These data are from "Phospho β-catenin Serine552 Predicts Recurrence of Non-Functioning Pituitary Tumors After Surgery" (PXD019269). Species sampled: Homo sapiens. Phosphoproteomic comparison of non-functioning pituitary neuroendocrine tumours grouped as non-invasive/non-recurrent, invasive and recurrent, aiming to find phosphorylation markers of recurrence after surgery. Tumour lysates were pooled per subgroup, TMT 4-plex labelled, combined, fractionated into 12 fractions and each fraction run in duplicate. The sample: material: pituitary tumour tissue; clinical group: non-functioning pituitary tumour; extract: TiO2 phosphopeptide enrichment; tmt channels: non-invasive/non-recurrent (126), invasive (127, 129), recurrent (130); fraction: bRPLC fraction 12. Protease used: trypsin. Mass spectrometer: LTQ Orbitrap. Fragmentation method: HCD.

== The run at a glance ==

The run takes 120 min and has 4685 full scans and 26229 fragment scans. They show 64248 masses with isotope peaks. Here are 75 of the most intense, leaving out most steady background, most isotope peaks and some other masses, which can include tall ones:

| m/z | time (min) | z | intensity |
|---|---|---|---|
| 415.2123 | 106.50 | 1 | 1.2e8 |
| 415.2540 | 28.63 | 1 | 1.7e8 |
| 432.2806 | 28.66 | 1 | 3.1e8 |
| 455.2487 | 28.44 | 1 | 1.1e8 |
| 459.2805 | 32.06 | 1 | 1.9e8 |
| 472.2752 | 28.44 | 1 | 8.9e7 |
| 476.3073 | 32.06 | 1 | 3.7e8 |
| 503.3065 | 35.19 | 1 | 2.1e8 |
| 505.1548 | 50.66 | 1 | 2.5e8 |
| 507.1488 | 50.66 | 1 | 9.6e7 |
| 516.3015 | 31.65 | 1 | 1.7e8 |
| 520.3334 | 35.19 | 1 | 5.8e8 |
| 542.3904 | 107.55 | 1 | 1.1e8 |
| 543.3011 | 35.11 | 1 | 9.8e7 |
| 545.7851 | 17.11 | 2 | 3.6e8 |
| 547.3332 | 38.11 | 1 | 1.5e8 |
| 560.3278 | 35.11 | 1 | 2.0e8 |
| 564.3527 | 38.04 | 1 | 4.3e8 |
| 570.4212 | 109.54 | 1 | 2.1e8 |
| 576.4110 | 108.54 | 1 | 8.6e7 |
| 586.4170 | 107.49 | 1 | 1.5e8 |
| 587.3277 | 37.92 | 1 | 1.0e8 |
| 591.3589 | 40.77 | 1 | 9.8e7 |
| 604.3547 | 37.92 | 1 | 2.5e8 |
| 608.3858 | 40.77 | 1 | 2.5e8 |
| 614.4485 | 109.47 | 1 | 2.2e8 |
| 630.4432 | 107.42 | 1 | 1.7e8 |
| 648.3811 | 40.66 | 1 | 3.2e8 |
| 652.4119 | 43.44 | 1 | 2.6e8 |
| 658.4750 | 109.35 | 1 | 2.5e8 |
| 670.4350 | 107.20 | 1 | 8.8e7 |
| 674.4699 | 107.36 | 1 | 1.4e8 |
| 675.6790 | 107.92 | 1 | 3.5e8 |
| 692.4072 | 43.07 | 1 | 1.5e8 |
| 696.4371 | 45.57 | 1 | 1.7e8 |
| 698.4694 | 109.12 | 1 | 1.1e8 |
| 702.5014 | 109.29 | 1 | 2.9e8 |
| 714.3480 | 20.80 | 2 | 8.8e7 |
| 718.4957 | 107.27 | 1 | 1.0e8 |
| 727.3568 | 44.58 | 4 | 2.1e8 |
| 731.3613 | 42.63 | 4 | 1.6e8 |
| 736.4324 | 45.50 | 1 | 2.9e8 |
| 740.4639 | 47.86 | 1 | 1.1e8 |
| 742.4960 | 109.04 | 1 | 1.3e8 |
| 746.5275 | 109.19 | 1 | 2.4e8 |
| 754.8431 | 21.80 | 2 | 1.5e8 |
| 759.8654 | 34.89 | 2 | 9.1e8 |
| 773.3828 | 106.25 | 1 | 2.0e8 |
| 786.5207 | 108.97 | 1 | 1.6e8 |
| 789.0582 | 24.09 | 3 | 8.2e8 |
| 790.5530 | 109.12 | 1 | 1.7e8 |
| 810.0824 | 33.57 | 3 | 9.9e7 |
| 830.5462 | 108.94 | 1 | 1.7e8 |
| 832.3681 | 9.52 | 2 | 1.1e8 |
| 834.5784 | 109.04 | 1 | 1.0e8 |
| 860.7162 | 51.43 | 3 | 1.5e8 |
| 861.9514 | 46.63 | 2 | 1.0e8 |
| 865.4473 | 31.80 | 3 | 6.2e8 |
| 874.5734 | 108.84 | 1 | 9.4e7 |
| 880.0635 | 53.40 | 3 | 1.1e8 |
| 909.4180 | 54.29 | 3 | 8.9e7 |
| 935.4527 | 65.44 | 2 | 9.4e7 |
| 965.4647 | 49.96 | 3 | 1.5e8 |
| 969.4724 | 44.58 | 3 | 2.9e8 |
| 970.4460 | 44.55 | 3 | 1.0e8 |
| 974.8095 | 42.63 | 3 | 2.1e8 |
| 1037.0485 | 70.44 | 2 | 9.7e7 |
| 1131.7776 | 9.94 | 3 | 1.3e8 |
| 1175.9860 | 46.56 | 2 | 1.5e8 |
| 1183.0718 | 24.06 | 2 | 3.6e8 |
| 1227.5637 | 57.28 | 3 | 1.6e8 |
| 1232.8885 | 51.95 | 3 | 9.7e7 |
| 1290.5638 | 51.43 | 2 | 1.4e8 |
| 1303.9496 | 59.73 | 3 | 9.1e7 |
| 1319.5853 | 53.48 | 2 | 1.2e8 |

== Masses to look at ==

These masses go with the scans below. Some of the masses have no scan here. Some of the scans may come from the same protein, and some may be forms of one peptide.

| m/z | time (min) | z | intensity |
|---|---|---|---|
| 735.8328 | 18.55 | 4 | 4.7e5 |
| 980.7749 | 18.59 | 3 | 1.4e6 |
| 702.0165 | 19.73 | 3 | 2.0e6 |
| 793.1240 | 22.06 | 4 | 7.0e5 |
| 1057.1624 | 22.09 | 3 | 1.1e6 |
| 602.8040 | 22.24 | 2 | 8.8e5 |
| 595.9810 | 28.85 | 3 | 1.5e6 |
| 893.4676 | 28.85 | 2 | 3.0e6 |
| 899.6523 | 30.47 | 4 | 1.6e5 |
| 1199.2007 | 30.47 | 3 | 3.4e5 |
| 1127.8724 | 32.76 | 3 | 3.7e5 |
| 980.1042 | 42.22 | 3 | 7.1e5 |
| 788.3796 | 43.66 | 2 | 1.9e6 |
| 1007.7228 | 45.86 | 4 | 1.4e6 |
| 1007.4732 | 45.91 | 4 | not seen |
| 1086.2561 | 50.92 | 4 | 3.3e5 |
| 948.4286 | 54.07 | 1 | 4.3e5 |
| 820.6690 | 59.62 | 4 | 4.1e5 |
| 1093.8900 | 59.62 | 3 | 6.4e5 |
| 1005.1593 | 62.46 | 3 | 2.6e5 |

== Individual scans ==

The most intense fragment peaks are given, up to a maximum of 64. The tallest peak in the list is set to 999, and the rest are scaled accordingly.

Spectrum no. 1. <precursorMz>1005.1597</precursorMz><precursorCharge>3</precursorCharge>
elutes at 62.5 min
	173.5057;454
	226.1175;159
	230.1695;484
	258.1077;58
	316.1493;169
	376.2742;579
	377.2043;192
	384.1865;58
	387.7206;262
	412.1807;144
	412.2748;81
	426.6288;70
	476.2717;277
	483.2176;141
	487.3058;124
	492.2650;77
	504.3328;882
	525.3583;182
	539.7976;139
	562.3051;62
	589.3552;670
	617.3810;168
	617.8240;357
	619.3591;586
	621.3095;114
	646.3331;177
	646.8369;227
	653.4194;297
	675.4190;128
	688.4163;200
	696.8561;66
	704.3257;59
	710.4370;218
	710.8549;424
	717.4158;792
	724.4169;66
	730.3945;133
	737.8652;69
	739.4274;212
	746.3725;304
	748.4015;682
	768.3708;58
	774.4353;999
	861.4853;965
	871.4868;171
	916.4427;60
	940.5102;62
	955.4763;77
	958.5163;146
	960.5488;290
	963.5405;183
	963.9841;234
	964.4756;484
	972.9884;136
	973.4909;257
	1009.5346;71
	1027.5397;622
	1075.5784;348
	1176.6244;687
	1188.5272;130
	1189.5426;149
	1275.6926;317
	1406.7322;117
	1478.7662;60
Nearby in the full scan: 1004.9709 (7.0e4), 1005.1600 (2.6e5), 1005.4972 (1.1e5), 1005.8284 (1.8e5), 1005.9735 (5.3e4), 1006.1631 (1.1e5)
Peaks accounted for: y1 (376.2742); y2 (504.3328); y3 (619.3591); y4 (748.4015); y5 (861.4853); y6 (960.5488); y7 (1075.5784); y8 (1176.6244); y9 (1275.6926); y10 (1406.7322); b1 (377.2043); b2 (476.2717); b3 (589.3552); b4 (717.4158); b5 (774.4353); b6 (871.4868); b7 (958.5163); y2-17 (487.3058); y4-18 (730.3945); b2-64 (412.2748); b3-64 (525.3583); b4-64 (653.4194); b5-64 (710.4370); b7-18 (940.5102); b8-98 (1027.5397); internal PQ (226.1175); internal GEA (258.1077); internal VTD (316.1493); internal PQGE (412.1807); internal PQGEA (483.2176); whole tag (230.1695)
Leading candidate: [TMT6plex]-M[Oxidation]VIQGPSS[Phospho]PQGEAMVTDVLEDQK[TMT6plex], probability 0.98

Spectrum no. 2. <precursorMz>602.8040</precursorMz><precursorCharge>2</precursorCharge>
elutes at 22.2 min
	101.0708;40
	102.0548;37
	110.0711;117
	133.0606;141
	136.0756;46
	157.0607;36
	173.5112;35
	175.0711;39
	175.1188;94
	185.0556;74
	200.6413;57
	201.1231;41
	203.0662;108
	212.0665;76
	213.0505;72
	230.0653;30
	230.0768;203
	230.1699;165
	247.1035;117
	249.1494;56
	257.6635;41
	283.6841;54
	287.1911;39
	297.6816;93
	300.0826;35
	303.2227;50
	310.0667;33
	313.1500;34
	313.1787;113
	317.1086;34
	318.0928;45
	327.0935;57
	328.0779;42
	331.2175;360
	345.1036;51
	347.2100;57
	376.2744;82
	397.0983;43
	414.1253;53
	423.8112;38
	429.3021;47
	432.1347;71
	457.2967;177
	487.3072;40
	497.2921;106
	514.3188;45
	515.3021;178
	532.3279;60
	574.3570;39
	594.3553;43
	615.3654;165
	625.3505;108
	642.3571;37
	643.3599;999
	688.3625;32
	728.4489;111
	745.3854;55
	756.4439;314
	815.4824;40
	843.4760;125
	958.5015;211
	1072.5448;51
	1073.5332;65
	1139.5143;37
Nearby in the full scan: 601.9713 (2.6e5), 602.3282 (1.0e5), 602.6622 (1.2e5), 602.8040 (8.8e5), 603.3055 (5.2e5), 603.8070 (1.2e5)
Peaks accounted for: y1 (133.0606); y2 (247.1035); b1 (331.2175); b3 (515.3021); b4 (643.3599); b5 (756.4439); b6 (843.4760); b7 (958.5015); b8 (1072.5448); y2-17 (230.0768); y3-17 (345.1036); y4-17 (432.1347); b3-18 (497.2921); b4-18 (625.3505); a1 (303.2227); a3 (487.3072); a4 (615.3654); a5 (728.4489); a6 (815.4824); internal SD-28 (175.0711); internal SD-18 (185.0556); internal LS (201.1231); internal SD (203.0662); internal PSQ (313.1500); internal SDN (317.1086); imm(Q) (101.0708); whole tag (230.1699)
Leading candidate: [TMT6plex]-TPSQLSDNN, probability 0.99

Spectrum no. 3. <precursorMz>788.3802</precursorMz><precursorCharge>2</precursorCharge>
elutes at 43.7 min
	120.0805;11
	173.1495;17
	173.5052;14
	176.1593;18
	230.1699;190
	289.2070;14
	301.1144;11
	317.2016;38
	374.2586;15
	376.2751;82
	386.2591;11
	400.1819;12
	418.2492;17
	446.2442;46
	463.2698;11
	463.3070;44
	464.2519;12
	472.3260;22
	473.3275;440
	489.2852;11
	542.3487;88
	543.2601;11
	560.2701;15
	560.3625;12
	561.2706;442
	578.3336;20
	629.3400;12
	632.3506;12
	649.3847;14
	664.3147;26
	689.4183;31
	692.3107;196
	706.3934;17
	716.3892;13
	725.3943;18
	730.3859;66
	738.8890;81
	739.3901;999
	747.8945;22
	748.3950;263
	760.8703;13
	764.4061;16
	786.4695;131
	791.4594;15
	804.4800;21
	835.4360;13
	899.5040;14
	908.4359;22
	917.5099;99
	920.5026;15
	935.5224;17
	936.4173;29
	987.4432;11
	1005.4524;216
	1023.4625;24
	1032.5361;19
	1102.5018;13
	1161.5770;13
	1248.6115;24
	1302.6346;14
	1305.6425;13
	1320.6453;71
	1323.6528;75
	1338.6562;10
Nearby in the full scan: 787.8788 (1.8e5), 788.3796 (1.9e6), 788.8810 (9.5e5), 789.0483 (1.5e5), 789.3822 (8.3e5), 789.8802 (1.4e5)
Peaks accounted for: y1 (376.2751); y2 (473.3275); b1 (317.2016); b2 (446.2442); b3 (561.2706); b4 (692.3107); y3-98 (542.3487); y4-98 (689.4183); y5-98 (786.4695); y6-98 (917.5099); y7-98 (1032.5361); y8-98 (1161.5770); b3-18 (543.2601); b7-98 (1005.4524); b8-98 (1102.5018); a1 (289.2070); a2 (418.2492); a4 (664.3147); precursor-98^2 (739.3901); imm(F) (120.0805); whole tag (230.1699)
Leading candidate: [TMT6plex]-SEDMPFS[Phospho]PK[TMT6plex], probability 0.99

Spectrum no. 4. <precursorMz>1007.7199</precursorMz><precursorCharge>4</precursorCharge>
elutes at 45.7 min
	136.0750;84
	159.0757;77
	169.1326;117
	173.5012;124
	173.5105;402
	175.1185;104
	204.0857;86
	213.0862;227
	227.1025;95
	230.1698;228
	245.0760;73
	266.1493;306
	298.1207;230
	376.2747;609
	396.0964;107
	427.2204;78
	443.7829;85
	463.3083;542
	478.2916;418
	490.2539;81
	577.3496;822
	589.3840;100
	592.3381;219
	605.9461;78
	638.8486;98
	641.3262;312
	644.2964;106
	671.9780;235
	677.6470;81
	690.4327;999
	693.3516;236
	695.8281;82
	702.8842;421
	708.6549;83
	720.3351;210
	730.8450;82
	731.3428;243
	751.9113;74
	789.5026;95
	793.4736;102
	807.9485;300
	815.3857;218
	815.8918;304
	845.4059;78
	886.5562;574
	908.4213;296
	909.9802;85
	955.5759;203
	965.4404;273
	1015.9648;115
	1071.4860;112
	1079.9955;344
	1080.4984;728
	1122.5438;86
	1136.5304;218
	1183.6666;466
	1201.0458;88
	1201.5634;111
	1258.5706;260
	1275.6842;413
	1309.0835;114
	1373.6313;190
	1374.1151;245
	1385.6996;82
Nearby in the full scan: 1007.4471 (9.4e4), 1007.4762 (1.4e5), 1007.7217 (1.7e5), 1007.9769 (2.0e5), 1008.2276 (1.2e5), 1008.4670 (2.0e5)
Peaks accounted for: y1 (376.2747); y2 (463.3083); y3 (577.3496); y4 (690.4327); y5 (789.5026); y6 (886.5562); y6^2 (443.7829); y9^2 (641.3262); b2 (490.2539); b10 (1385.6996); b10^2 (693.3516); b12^2 (815.3857); b14^2 (908.4213); b14^3 (605.9461); b15^2 (965.4404); b16^2 (1015.9648); b16^3 (677.6470); b17^2 (1079.9955); b17^3 (720.3351); b18^2 (1136.5304); b19^2 (1201.0458); b20^2 (1258.5706); b21^2 (1309.0835); b22^2 (1373.6313); y7-98 (955.5759); y7-98^2 (478.2916); y9-98 (1183.6666); y9-98^2 (592.3381); b17-17^2 (1071.4860); internal EP (227.1025); internal DE (245.0760); internal PMS[Phospho] (396.0964); whole tag (230.1698); b12^2 13C (815.8918); b17^2 13C (1080.4984)
Leading candidate: [TMT6plex]-MESLSSHRIDEDGENTQIEDTEPMS[Phospho]PVLNSK[TMT6plex] with an M+1 precursor, probability 0.99

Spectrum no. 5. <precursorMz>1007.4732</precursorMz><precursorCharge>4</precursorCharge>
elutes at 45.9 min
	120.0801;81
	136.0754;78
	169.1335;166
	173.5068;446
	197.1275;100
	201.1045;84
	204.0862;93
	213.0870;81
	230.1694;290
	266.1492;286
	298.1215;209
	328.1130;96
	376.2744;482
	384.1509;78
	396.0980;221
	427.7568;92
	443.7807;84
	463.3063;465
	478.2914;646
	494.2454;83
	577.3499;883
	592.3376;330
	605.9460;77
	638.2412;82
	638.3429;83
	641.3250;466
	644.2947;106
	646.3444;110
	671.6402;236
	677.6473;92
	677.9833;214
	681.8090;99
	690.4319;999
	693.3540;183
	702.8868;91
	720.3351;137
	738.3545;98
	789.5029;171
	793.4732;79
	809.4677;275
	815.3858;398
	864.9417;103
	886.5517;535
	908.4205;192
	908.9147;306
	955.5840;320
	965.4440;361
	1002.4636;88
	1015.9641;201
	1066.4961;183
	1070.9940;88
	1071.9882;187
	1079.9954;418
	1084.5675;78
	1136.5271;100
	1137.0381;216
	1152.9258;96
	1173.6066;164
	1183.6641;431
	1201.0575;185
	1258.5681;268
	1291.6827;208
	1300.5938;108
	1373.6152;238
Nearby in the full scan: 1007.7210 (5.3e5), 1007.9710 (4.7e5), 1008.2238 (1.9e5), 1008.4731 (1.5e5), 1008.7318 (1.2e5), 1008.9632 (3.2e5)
Peaks accounted for: y1 (376.2744); y2 (463.3063); y3 (577.3499); y4 (690.4319); y5 (789.5029); y6 (886.5517); y6^2 (443.7807); y9^2 (641.3250); b10^2 (693.3540); b12^2 (815.3858); b14^2 (908.4205); b14^3 (605.9460); b15^2 (965.4440); b16^2 (1015.9641); b16^3 (677.6473); b17^2 (1079.9954); b17^3 (720.3351); b18^2 (1136.5271); b19^2 (1201.0575); b20^2 (1258.5681); b22^2 (1373.6152); y7-98^2 (478.2914); y9-98 (1183.6641); y9-98^2 (592.3376); b17-18^2 (1070.9940); internal PV-28 (169.1335); internal PV (197.1275); internal PMS[Phospho] (396.0980); whole tag (230.1694); b16^3 13C (677.9833); b14^2 13C (908.9147); b18^2 13C (1137.0381)
Leading candidate: [TMT6plex]-MESLSSHRIDEDGENTQIEDTEPMS[Phospho]PVLNSK[TMT6plex], probability 0.99

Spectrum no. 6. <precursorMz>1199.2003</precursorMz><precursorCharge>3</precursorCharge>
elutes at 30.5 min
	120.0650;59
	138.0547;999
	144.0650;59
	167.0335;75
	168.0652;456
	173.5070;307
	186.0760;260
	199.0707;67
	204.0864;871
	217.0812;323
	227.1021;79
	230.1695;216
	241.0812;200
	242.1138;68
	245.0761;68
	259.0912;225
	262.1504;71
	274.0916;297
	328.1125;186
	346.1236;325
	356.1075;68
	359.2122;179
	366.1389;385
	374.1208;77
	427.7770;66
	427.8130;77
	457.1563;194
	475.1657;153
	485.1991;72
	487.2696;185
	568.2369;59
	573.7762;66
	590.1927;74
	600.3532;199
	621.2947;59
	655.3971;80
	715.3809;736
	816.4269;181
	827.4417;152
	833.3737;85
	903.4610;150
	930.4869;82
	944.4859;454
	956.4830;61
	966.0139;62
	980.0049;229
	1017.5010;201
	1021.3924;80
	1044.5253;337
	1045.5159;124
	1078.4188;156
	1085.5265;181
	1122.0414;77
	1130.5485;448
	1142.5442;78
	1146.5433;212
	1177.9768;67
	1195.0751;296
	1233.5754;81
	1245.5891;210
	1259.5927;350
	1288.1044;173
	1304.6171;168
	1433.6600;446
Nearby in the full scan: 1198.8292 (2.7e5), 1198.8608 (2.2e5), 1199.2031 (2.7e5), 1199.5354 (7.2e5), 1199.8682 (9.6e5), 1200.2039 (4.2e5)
Peaks accounted for: y1 (120.0650); y10 (1021.3924); y11 (1078.4188); b1 (359.2122); b2 (487.2696); b3 (600.3532); b4 (715.3809); b5 (816.4269); b6 (903.4610); b7 (1017.5010); b8 (1146.5433); b9 (1233.5754); b10 (1304.6171); b11 (1433.6600); b13^2 (944.4859); b14^2 (980.0049); b15^2 (1044.5253); b17^2 (1130.5485); b18^2 (1195.0751); b19^2 (1259.5927); b20^2 (1288.1044); y2-18 (217.0812); y3-18 (346.1236); y4-18 (475.1657); b17-17^2 (1122.0414); internal EP (227.1021); internal EE-18 (241.0812); internal GPS (242.1138); internal DE (245.0761); internal EE (259.0912); internal DEE-18 (356.1075); internal DEE (374.1208); internal AEPK[TMT6plex] (655.3971); internal PK[TMT6plex]AEGD (827.4417); whole tag (230.1695)
Leading candidate: [TMT6plex]-EQLDTSNESAEPK[TMT6plex]AEGDEEGPSGASEEEDT, probability 0.99

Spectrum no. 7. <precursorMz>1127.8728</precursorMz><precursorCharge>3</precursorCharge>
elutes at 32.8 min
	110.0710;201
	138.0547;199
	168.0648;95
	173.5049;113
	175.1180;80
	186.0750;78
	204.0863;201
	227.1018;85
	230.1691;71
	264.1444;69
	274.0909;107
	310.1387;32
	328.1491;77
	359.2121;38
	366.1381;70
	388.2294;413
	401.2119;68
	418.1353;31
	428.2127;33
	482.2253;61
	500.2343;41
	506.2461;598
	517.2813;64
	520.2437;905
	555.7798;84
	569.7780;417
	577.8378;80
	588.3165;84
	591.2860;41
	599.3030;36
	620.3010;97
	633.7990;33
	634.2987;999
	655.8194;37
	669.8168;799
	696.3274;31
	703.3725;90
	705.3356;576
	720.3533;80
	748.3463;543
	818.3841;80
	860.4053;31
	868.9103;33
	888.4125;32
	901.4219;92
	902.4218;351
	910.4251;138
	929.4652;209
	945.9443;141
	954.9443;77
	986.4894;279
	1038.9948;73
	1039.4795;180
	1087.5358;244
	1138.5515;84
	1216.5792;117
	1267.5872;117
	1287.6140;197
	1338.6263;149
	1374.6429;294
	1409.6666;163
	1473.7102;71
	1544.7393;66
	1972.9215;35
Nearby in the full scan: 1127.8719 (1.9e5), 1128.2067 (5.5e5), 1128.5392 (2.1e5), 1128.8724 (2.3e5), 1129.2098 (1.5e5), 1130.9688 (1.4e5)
Peaks accounted for: y1 (175.1180); y4 (388.2294); y7 (703.3725); y9 (929.4652); y10 (986.4894); y11 (1087.5358); y12 (1216.5792); y13 (1287.6140); y14 (1374.6429); y15 (1473.7102); y16 (1544.7393); y20 (1972.9215); b1 (359.2121); b3 (517.2813); b4 (588.3165); b5 (748.3463); b7 (902.4218); b8 (1039.4795); b8^2 (520.2437); b9 (1138.5515); b9^2 (569.7780); b10 (1267.5872); b10^2 (634.2987); b11 (1338.6263); b11^2 (669.8168); b12 (1409.6666); b12^2 (705.3356); b14^2 (818.3841); b15^2 (868.9103); b17^2 (954.9443); b12-18^2 (696.3274); b16-18^2 (910.4251); b17-18^2 (945.9443); b19-18^2 (1038.9948); a5 (720.3533); internal PE (227.1018); internal PET-18 (310.1387); internal PET (328.1491); internal PETTA (500.2343); internal PGHVEA (591.2860); internal PETTAV (599.3030); imm(H) (110.0710); whole tag (230.1691)
Leading candidate: [TMT6plex]-EASAC[Carbamidomethyl]PGHVEAAPETTAVSAETGPEVTDAAAR, probability 0.99

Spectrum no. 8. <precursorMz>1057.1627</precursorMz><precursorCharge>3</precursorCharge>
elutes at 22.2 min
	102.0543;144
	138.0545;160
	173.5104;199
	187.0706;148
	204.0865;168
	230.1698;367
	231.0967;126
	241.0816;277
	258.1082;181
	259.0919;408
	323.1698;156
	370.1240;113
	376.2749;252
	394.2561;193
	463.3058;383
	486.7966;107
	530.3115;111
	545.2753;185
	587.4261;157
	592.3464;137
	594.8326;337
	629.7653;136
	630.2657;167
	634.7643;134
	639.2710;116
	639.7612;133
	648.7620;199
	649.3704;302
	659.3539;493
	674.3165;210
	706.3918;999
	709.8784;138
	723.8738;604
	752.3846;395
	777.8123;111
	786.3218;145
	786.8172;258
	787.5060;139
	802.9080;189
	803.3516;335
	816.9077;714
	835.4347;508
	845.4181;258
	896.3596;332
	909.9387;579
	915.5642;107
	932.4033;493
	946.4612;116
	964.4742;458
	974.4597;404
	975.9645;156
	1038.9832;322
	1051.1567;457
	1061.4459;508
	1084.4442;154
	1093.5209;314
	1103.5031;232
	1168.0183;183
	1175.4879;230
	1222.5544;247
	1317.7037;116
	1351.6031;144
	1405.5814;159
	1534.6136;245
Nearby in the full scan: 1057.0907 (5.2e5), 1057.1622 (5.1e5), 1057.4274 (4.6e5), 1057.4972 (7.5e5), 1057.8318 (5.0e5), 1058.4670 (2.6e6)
Peaks accounted for: y1 (376.2749); y2 (463.3058); y3 (592.3464); y4 (649.3704); y5 (706.3918); y6 (835.4347); y7 (964.4742); y8 (1093.5209); y9 (1222.5544); y10 (1351.6031); b1 (587.4261); b3 (787.5060); b3^2 (394.2561); b4 (915.5642); b5^2 (486.7966); b6^2 (530.3115); b7^2 (594.8326); b8 (1317.7037); b8^2 (659.3539); b9^2 (723.8738); b10^2 (752.3846); b11^2 (816.9077); b12^2 (845.4181); b13^2 (909.9387); b14^2 (974.4597); b15^2 (1038.9832); b16^2 (1103.5031); b17^2 (1168.0183); y7-18 (946.4612); precursor-18^3 (1051.1567); internal EG (187.0706); internal EE-28 (231.0967); internal EE-18 (241.0816); internal EQ (258.1082); internal EE (259.0919); imm(E) (102.0543); whole tag (230.1698)
Leading candidate: [TMT6plex]-K[TMT6plex]AEQGSEEEGEGEEEEEEGGESK[TMT6plex], probability 0.99

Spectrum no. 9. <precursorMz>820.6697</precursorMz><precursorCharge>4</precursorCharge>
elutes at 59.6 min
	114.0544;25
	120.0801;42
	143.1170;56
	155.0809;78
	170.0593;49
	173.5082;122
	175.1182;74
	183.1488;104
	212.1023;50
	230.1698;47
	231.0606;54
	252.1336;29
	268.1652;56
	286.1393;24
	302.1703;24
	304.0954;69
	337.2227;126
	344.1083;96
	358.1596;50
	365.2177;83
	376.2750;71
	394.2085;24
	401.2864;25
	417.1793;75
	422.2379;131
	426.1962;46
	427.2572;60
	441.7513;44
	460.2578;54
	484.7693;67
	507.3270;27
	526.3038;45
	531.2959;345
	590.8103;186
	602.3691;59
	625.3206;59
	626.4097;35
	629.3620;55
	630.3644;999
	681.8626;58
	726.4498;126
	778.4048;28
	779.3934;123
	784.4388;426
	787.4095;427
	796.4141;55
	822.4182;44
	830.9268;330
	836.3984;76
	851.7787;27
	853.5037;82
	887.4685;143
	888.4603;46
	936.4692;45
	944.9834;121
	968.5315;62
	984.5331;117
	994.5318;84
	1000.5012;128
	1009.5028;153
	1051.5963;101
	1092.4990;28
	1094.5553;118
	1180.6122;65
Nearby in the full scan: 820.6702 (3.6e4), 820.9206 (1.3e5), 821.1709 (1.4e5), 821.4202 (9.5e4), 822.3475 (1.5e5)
Peaks accounted for: y1 (175.1182); y5 (853.5037); y5^2 (427.2572); y6 (968.5315); y6^2 (484.7693); y8 (1180.6122); y8^2 (590.8103); y8^3 (394.2085); y12^2 (836.3984); b2 (460.2578); b3 (531.2959); b4 (630.3644); b6 (784.4388); b9 (1051.5963); y9-98^2 (625.3206); y10-98^2 (681.8626); y12-98^2 (787.4095); y13-98^2 (830.9268); y14-98^2 (887.4685); y15-98^2 (944.9834); y16-98^2 (1009.5028); y18-98^2 (1094.5553); a4 (602.3691); internal PG (155.0809); internal PN (212.1023); internal DD (231.0606); internal PGP (252.1336); internal AVP (268.1652); internal IED (358.1596); internal PGPL (365.2177); internal PGPLG (422.2379); imm(F) (120.0801); whole tag (230.1698)
Leading candidate: [TMT6plex]-ETAVPGPLGIEDISPNLS[Phospho]PDDK[TMT6plex]SFSR, probability 0.99

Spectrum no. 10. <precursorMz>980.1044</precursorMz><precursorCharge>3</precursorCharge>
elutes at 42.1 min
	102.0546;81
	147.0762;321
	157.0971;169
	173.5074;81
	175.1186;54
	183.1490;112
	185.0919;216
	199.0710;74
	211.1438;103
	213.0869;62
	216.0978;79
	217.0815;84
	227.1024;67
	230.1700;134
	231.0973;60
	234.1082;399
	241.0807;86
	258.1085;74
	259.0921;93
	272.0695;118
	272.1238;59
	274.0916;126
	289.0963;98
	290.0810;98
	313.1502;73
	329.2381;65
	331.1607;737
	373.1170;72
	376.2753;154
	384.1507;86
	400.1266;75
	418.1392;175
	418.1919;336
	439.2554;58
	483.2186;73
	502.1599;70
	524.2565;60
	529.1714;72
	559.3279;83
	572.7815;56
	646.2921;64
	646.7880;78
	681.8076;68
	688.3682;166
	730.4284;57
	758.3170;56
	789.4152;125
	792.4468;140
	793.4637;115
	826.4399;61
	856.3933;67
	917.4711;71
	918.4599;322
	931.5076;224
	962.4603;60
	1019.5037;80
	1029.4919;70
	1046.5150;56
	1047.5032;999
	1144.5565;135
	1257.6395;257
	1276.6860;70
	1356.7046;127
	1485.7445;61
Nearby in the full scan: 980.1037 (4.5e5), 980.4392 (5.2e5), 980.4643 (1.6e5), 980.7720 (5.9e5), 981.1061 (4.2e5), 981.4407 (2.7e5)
Peaks accounted for: y1 (147.0762); y2 (234.1082); y3 (331.1607); y4 (418.1919); b1 (329.2381); b3 (559.3279); b4 (688.3682); b5 (789.4152); b6 (918.4599); b7 (1047.5032); b8 (1144.5565); b9 (1257.6395); b10 (1356.7046); b11 (1485.7445); y2-18 (216.0978); y2-17 (217.0815); y3-18 (313.1502); b7-18 (1029.4919); a7 (1019.5037); internal SP-28 (157.0971); internal PI-28 (183.1490); internal SP (185.0919); internal PI (211.1438); internal TE-18 (213.0869); internal EP (227.1024); internal TE (231.0973); internal EE-18 (241.0807); internal QE (258.1085); internal EE (259.0921); internal EC[Carbamidomethyl]-18 (272.0695); internal SPS (272.1238); internal C[Carbamidomethyl]Q (289.0963); internal EC[Carbamidomethyl] (290.0810); internal EC[Carbamidomethyl]Q-18 (400.1266); internal EC[Carbamidomethyl]Q (418.1392); internal EPIV (439.2554); imm(E) (102.0546); whole tag (230.1700)
Leading candidate: [TMT6plex]-VTEETEEPIVEC[Carbamidomethyl]QEC[Carbamidomethyl]ETEVSPSQ, probability 0.99

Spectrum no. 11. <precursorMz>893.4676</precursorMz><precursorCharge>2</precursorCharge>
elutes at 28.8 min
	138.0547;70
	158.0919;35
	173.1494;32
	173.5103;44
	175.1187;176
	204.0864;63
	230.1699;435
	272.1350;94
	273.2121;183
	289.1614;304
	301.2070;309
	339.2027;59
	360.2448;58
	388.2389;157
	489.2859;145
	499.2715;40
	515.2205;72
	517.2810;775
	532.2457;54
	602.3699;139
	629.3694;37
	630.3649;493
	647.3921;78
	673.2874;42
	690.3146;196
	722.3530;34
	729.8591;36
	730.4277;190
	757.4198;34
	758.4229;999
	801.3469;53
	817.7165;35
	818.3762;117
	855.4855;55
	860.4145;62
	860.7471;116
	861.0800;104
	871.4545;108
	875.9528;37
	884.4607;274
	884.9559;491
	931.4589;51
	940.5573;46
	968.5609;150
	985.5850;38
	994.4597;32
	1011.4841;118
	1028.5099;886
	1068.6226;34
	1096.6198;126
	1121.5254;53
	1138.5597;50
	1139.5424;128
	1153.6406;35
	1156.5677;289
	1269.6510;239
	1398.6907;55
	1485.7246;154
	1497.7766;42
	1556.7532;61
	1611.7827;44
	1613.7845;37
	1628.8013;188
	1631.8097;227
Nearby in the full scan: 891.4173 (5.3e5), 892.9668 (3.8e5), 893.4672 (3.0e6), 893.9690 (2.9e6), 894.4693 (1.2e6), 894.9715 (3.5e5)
Peaks accounted for: y1 (175.1187); y2 (289.1614); y4 (532.2457); y6 (690.3146); y7 (818.3762); y8 (931.4589); y9 (1028.5099); y10 (1156.5677); y11 (1269.6510); y12 (1398.6907); y13 (1485.7246); b1 (301.2070); b2 (388.2389); b3 (517.2810); b4 (630.3649); b5 (758.4229); b7 (968.5609); b8 (1096.6198); b9 (1153.6406); b12 (1497.7766); y1-17 (158.0919); y2-17 (272.1350); y4-17 (515.2205); y6-17 (673.2874); y7-17 (801.3469); y9-17 (1011.4841); y10-18 (1138.5597); y10-17 (1139.5424); b3-18 (499.2715); a1 (273.2121); a2 (360.2448); a3 (489.2859); a4 (602.3699); a5 (730.4277); a8 (1068.6226); precursor-18^2 (884.4607); precursor-17^2 (884.9559); internal IQP (339.2027); whole tag (230.1699)
Leading candidate: [TMT6plex]-ASEIQPLQGTNENR, probability 0.99

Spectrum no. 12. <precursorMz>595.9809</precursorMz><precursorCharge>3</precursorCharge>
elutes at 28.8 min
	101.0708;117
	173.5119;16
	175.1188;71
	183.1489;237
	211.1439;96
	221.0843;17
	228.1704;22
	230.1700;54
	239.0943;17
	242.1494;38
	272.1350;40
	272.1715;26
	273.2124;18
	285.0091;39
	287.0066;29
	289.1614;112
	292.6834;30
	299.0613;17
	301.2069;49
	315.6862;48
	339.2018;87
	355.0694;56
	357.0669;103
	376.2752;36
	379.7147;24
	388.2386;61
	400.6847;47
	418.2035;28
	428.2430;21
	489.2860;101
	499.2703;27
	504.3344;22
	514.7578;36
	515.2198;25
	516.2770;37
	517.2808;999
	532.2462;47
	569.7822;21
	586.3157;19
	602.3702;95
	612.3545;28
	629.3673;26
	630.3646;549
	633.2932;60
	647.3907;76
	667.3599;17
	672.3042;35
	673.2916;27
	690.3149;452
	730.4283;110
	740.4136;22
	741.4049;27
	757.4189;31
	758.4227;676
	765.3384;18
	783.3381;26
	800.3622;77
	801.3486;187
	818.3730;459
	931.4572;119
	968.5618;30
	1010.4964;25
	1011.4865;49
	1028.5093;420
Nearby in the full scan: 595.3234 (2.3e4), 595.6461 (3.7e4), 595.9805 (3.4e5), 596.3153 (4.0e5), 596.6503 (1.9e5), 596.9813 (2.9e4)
The same neutral mass as scan 11, at another charge and at about the same time. The peaks in common include scan 11's b7, y1, y2, y4, y6, y7, y8 and y9.
Peaks accounted for: y1 (175.1188); y2 (289.1614); y3 (418.2035); y4 (532.2462); y5 (633.2932); y6 (690.3149); y7 (818.3730); y8 (931.4572); y9 (1028.5093); y9^2 (514.7578); b1 (301.2069); b2 (388.2386); b3 (517.2808); b4 (630.3646); b5 (758.4227); b7 (968.5618); y2-17 (272.1350); y4-17 (515.2198); y6-18 (672.3042); y6-17 (673.2916); y7-18 (800.3622); y7-17 (801.3486); y7-18^2 (400.6847); y9-18 (1010.4964); y9-17 (1011.4865); y10-18^2 (569.7822); b3-18 (499.2703); b4-18 (612.3545); b5-18 (740.4136); a1 (273.2124); a3 (489.2860); a4 (602.3702); a5 (730.4283); internal PL-28 (183.1489); internal PL (211.1439); internal IQ (242.1494); internal IQP (339.2018); imm(Q) (101.0708); whole tag (230.1700)
Leading candidate: [TMT6plex]-ASEIQPLQGTNENR, probability 0.99

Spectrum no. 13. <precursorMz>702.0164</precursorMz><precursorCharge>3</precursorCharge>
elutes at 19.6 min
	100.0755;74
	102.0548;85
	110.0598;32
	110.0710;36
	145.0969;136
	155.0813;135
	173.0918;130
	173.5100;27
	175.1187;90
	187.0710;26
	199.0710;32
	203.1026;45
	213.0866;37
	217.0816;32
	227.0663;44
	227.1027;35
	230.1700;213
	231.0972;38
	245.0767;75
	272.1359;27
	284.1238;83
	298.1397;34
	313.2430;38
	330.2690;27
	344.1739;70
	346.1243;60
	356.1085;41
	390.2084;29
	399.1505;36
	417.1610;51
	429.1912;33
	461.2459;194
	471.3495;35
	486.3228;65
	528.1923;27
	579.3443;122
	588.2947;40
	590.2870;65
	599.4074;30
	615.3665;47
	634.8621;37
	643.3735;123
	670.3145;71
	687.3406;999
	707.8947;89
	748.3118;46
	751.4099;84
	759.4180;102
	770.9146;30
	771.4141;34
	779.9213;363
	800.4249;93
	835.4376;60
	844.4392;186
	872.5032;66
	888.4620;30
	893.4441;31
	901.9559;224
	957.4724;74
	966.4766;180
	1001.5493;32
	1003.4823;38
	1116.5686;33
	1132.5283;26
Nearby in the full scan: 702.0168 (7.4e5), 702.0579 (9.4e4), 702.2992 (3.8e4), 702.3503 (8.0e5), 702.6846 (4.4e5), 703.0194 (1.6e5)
Peaks accounted for: y1 (175.1187); y3 (390.2084); y4 (461.2459); y5 (590.2870); y6 (687.3406); y6^2 (344.1739); y7 (800.4249); y8^2 (579.3443); y9^2 (643.3735); y10^2 (707.8947); y11^2 (751.4099); y12^2 (779.9213); y13^2 (844.4392); y14^2 (901.9559); y15^2 (966.4766); b2 (173.0918); b4 (417.1610); y2-17 (272.1359); y6-17 (670.3145); y9-17^2 (634.8621); y12-18^2 (770.9146); y12-17^2 (771.4141); y13-18^2 (835.4376); y14-17^2 (893.4441); y15-18^2 (957.4724); b2-18 (155.0813); b3-18 (284.1238); b4-18 (399.1505); b5-18 (528.1923); a2 (145.0969); internal EG (187.0710); internal SE-18 (199.0710); internal TE-28 (203.1026); internal TE-18 (213.0866); internal SE (217.0816); internal ED-18 (227.0663); internal PE (227.1027); internal TE (231.0972); internal ED (245.0767); internal PEA (298.1397); internal TED (346.1243); internal K[TMT6plex]I (471.3495); internal QK[TMT6plex] (486.3228); internal QK[TMT6plex]I (599.4074); internal EQK[TMT6plex] (615.3665); imm(E) (102.0548); whole tag (230.1700)
Leading candidate: ATEDEGSEQK[TMT6plex]IPEATNR, probability 0.99

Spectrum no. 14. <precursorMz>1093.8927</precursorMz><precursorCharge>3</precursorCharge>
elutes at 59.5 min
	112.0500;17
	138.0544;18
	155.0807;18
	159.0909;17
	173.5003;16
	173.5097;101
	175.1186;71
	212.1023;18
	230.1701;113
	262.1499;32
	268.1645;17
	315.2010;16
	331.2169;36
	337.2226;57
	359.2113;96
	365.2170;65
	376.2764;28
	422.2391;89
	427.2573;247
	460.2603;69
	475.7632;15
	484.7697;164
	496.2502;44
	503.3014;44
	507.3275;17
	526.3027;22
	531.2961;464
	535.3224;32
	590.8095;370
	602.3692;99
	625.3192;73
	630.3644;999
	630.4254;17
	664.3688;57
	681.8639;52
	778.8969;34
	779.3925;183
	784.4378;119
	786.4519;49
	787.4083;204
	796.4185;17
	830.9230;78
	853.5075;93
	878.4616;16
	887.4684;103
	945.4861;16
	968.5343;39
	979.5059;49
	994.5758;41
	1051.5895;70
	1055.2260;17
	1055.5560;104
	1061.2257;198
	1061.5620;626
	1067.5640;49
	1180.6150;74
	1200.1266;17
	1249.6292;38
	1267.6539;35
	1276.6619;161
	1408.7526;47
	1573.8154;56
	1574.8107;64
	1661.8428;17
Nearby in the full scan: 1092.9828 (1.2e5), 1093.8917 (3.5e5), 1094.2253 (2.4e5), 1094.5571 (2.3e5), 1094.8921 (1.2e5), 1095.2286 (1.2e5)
Same neutral mass as scan 9, in a different charge state and at about the same time. The peaks in common include that scan's b9, y1, y5, y5^2, y6, y6^2, y8 and y8^2.
Peaks accounted for: y1 (175.1186); y2 (262.1499); y4 (496.2502); y5 (853.5075); y5^2 (427.2573); y6 (968.5343); y6^2 (484.7697); y8 (1180.6150); y8^2 (590.8095); b1 (359.2113); b2 (460.2603); b3 (531.2961); b4 (630.3644); b6 (784.4378); b8 (994.5758); b9 (1051.5895); b12 (1408.7526); y6-18^2 (475.7632); y9-98 (1249.6292); y9-98^2 (625.3192); y10-98^2 (681.8639); y12-98 (1573.8154); y12-98^2 (787.4083); y13-98^2 (830.9230); y14-98^2 (887.4684); y22-98^2 (1276.6619); a1 (331.2169); a3 (503.3014); a4 (602.3692); precursor-98^3 (1061.2257); internal PG (155.0807); internal PN (212.1023); internal AVP (268.1645); internal PGPL (365.2170); internal PGPLG (422.2391); internal PGPLGI (535.3224); whole tag (230.1701); precursor-98^3 13C (1061.5620); y12-98 13C (1574.8107)
Leading candidate: [TMT6plex]-ETAVPGPLGIEDISPNLS[Phospho]PDDK[TMT6plex]SFSR, probability 0.95

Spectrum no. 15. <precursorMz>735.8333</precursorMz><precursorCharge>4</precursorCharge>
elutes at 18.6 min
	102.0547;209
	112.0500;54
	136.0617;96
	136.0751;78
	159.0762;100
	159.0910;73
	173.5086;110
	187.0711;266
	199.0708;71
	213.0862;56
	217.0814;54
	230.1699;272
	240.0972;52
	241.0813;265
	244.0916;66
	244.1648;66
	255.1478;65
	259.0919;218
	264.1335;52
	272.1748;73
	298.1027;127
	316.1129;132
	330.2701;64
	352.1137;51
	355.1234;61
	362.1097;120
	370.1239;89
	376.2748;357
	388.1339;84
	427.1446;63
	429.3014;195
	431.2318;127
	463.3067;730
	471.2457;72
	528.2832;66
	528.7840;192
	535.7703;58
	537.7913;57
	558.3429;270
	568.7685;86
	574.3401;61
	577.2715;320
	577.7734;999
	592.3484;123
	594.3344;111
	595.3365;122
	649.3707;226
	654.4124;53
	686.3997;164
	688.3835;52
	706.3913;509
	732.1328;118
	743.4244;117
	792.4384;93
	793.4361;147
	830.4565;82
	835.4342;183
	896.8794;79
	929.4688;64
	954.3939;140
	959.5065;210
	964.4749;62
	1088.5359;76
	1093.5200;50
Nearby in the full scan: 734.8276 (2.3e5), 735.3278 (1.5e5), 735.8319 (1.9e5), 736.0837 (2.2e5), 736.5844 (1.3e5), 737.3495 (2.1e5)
Compared with scan 8, this peptide measures about 229.16 Da lighter. Shared peaks include that scan's y1, y2, y3, y4, y5, y6, y7 and y8. Shifted by that mass: that scan's b3 to 558.3429, b4 to 686.3997, b8 to 1088.5359.
Peaks accounted for: y1 (376.2748); y2 (463.3067); y3 (592.3484); y4 (649.3707); y5 (706.3913); y6 (835.4342); y7 (964.4749); y8 (1093.5200); b2 (429.3014); b3 (558.3429); b4 (686.3997); b5 (743.4244); b6 (830.4565); b8 (1088.5359); y3-18 (574.3401); y5-18 (688.3835); b7-18^2 (471.2457); b8-18^2 (535.7703); a1 (330.2701); internal GEG (244.0916); internal EEG-18 (298.1027); internal EEG (316.1129); internal EEE-18 (370.1239); internal EEE (388.1339); imm(E) (102.0547); whole tag (230.1699)
Leading candidate: K[TMT6plex]AEQGSEEEGEGEEEEEEGGESK[TMT6plex], probability 0.98

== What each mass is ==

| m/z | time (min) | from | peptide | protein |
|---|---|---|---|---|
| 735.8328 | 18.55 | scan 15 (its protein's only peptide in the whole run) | K[TMT6plex]AEQGSEEEGEGEEEEEEGGESK[TMT6plex] | ABCF1 (rests on one peptide) |
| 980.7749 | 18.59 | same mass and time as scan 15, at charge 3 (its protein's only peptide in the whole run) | K[TMT6plex]AEQGSEEEGEGEEEEEEGGESK[TMT6plex] | ABCF1 (rests on one peptide) |
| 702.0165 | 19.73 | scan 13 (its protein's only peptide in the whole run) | ATEDEGSEQK[TMT6plex]IPEATNR | SERPINC1 (rests on one peptide) |
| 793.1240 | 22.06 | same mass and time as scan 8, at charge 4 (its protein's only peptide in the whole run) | [TMT6plex]-K[TMT6plex]AEQGSEEEGEGEEEEEEGGESK[TMT6plex] | ABCF1 (rests on one peptide) |
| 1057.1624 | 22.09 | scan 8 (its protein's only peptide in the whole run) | [TMT6plex]-K[TMT6plex]AEQGSEEEGEGEEEEEEGGESK[TMT6plex] | ABCF1 (rests on one peptide) |
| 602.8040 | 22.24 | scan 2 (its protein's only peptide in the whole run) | [TMT6plex]-TPSQLSDNN | VPS26B (rests on one peptide) |
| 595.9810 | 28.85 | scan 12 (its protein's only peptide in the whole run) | [TMT6plex]-ASEIQPLQGTNENR | MFSD6 (rests on one peptide) |
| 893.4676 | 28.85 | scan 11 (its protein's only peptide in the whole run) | [TMT6plex]-ASEIQPLQGTNENR | MFSD6 (rests on one peptide) |
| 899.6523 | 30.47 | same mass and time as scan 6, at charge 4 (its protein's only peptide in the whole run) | [TMT6plex]-EQLDTSNESAEPK[TMT6plex]AEGDEEGPSGASEEEDT | TRIM44 (rests on one peptide) |
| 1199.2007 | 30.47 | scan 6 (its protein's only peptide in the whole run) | [TMT6plex]-EQLDTSNESAEPK[TMT6plex]AEGDEEGPSGASEEEDT | TRIM44 (rests on one peptide) |
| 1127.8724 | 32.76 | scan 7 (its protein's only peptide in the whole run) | [TMT6plex]-EASAC[Carbamidomethyl]PGHVEAAPETTAVSAETGPEVTDAAAR | MGARP (rests on one peptide) |
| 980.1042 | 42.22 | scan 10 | [TMT6plex]-VTEETEEPIVEC[Carbamidomethyl]QEC[Carbamidomethyl]ETEVSPSQ | TP53BP1 |
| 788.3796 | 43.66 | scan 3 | [TMT6plex]-SEDMPFS[Phospho]PK[TMT6plex] | TP53BP1 |
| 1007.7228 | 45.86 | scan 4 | [TMT6plex]-MESLSSHRIDEDGENTQIEDTEPMS[Phospho]PVLNSK[TMT6plex] with an M+1 precursor | TP53BP1 |
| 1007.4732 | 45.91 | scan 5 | [TMT6plex]-MESLSSHRIDEDGENTQIEDTEPMS[Phospho]PVLNSK[TMT6plex] | TP53BP1 |
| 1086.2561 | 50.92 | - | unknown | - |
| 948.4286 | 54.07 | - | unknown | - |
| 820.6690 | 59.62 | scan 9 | [TMT6plex]-ETAVPGPLGIEDISPNLS[Phospho]PDDK[TMT6plex]SFSR | TP53BP1 |
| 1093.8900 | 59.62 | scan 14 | [TMT6plex]-ETAVPGPLGIEDISPNLS[Phospho]PDDK[TMT6plex]SFSR | TP53BP1 |
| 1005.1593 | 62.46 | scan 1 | [TMT6plex]-M[Oxidation]VIQGPSS[Phospho]PQGEAMVTDVLEDQK[TMT6plex] | TP53BP1 |

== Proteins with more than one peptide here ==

- Scans 1, 3, 4, 5, 9, 10 and 14: 5 peptides of TP53-binding protein 1 (TP53BP1, Q12888). These scans cover residues 259-267, 528-558, 1107-1129, 1269-1291 and 1413-1438 of its 1972 residues.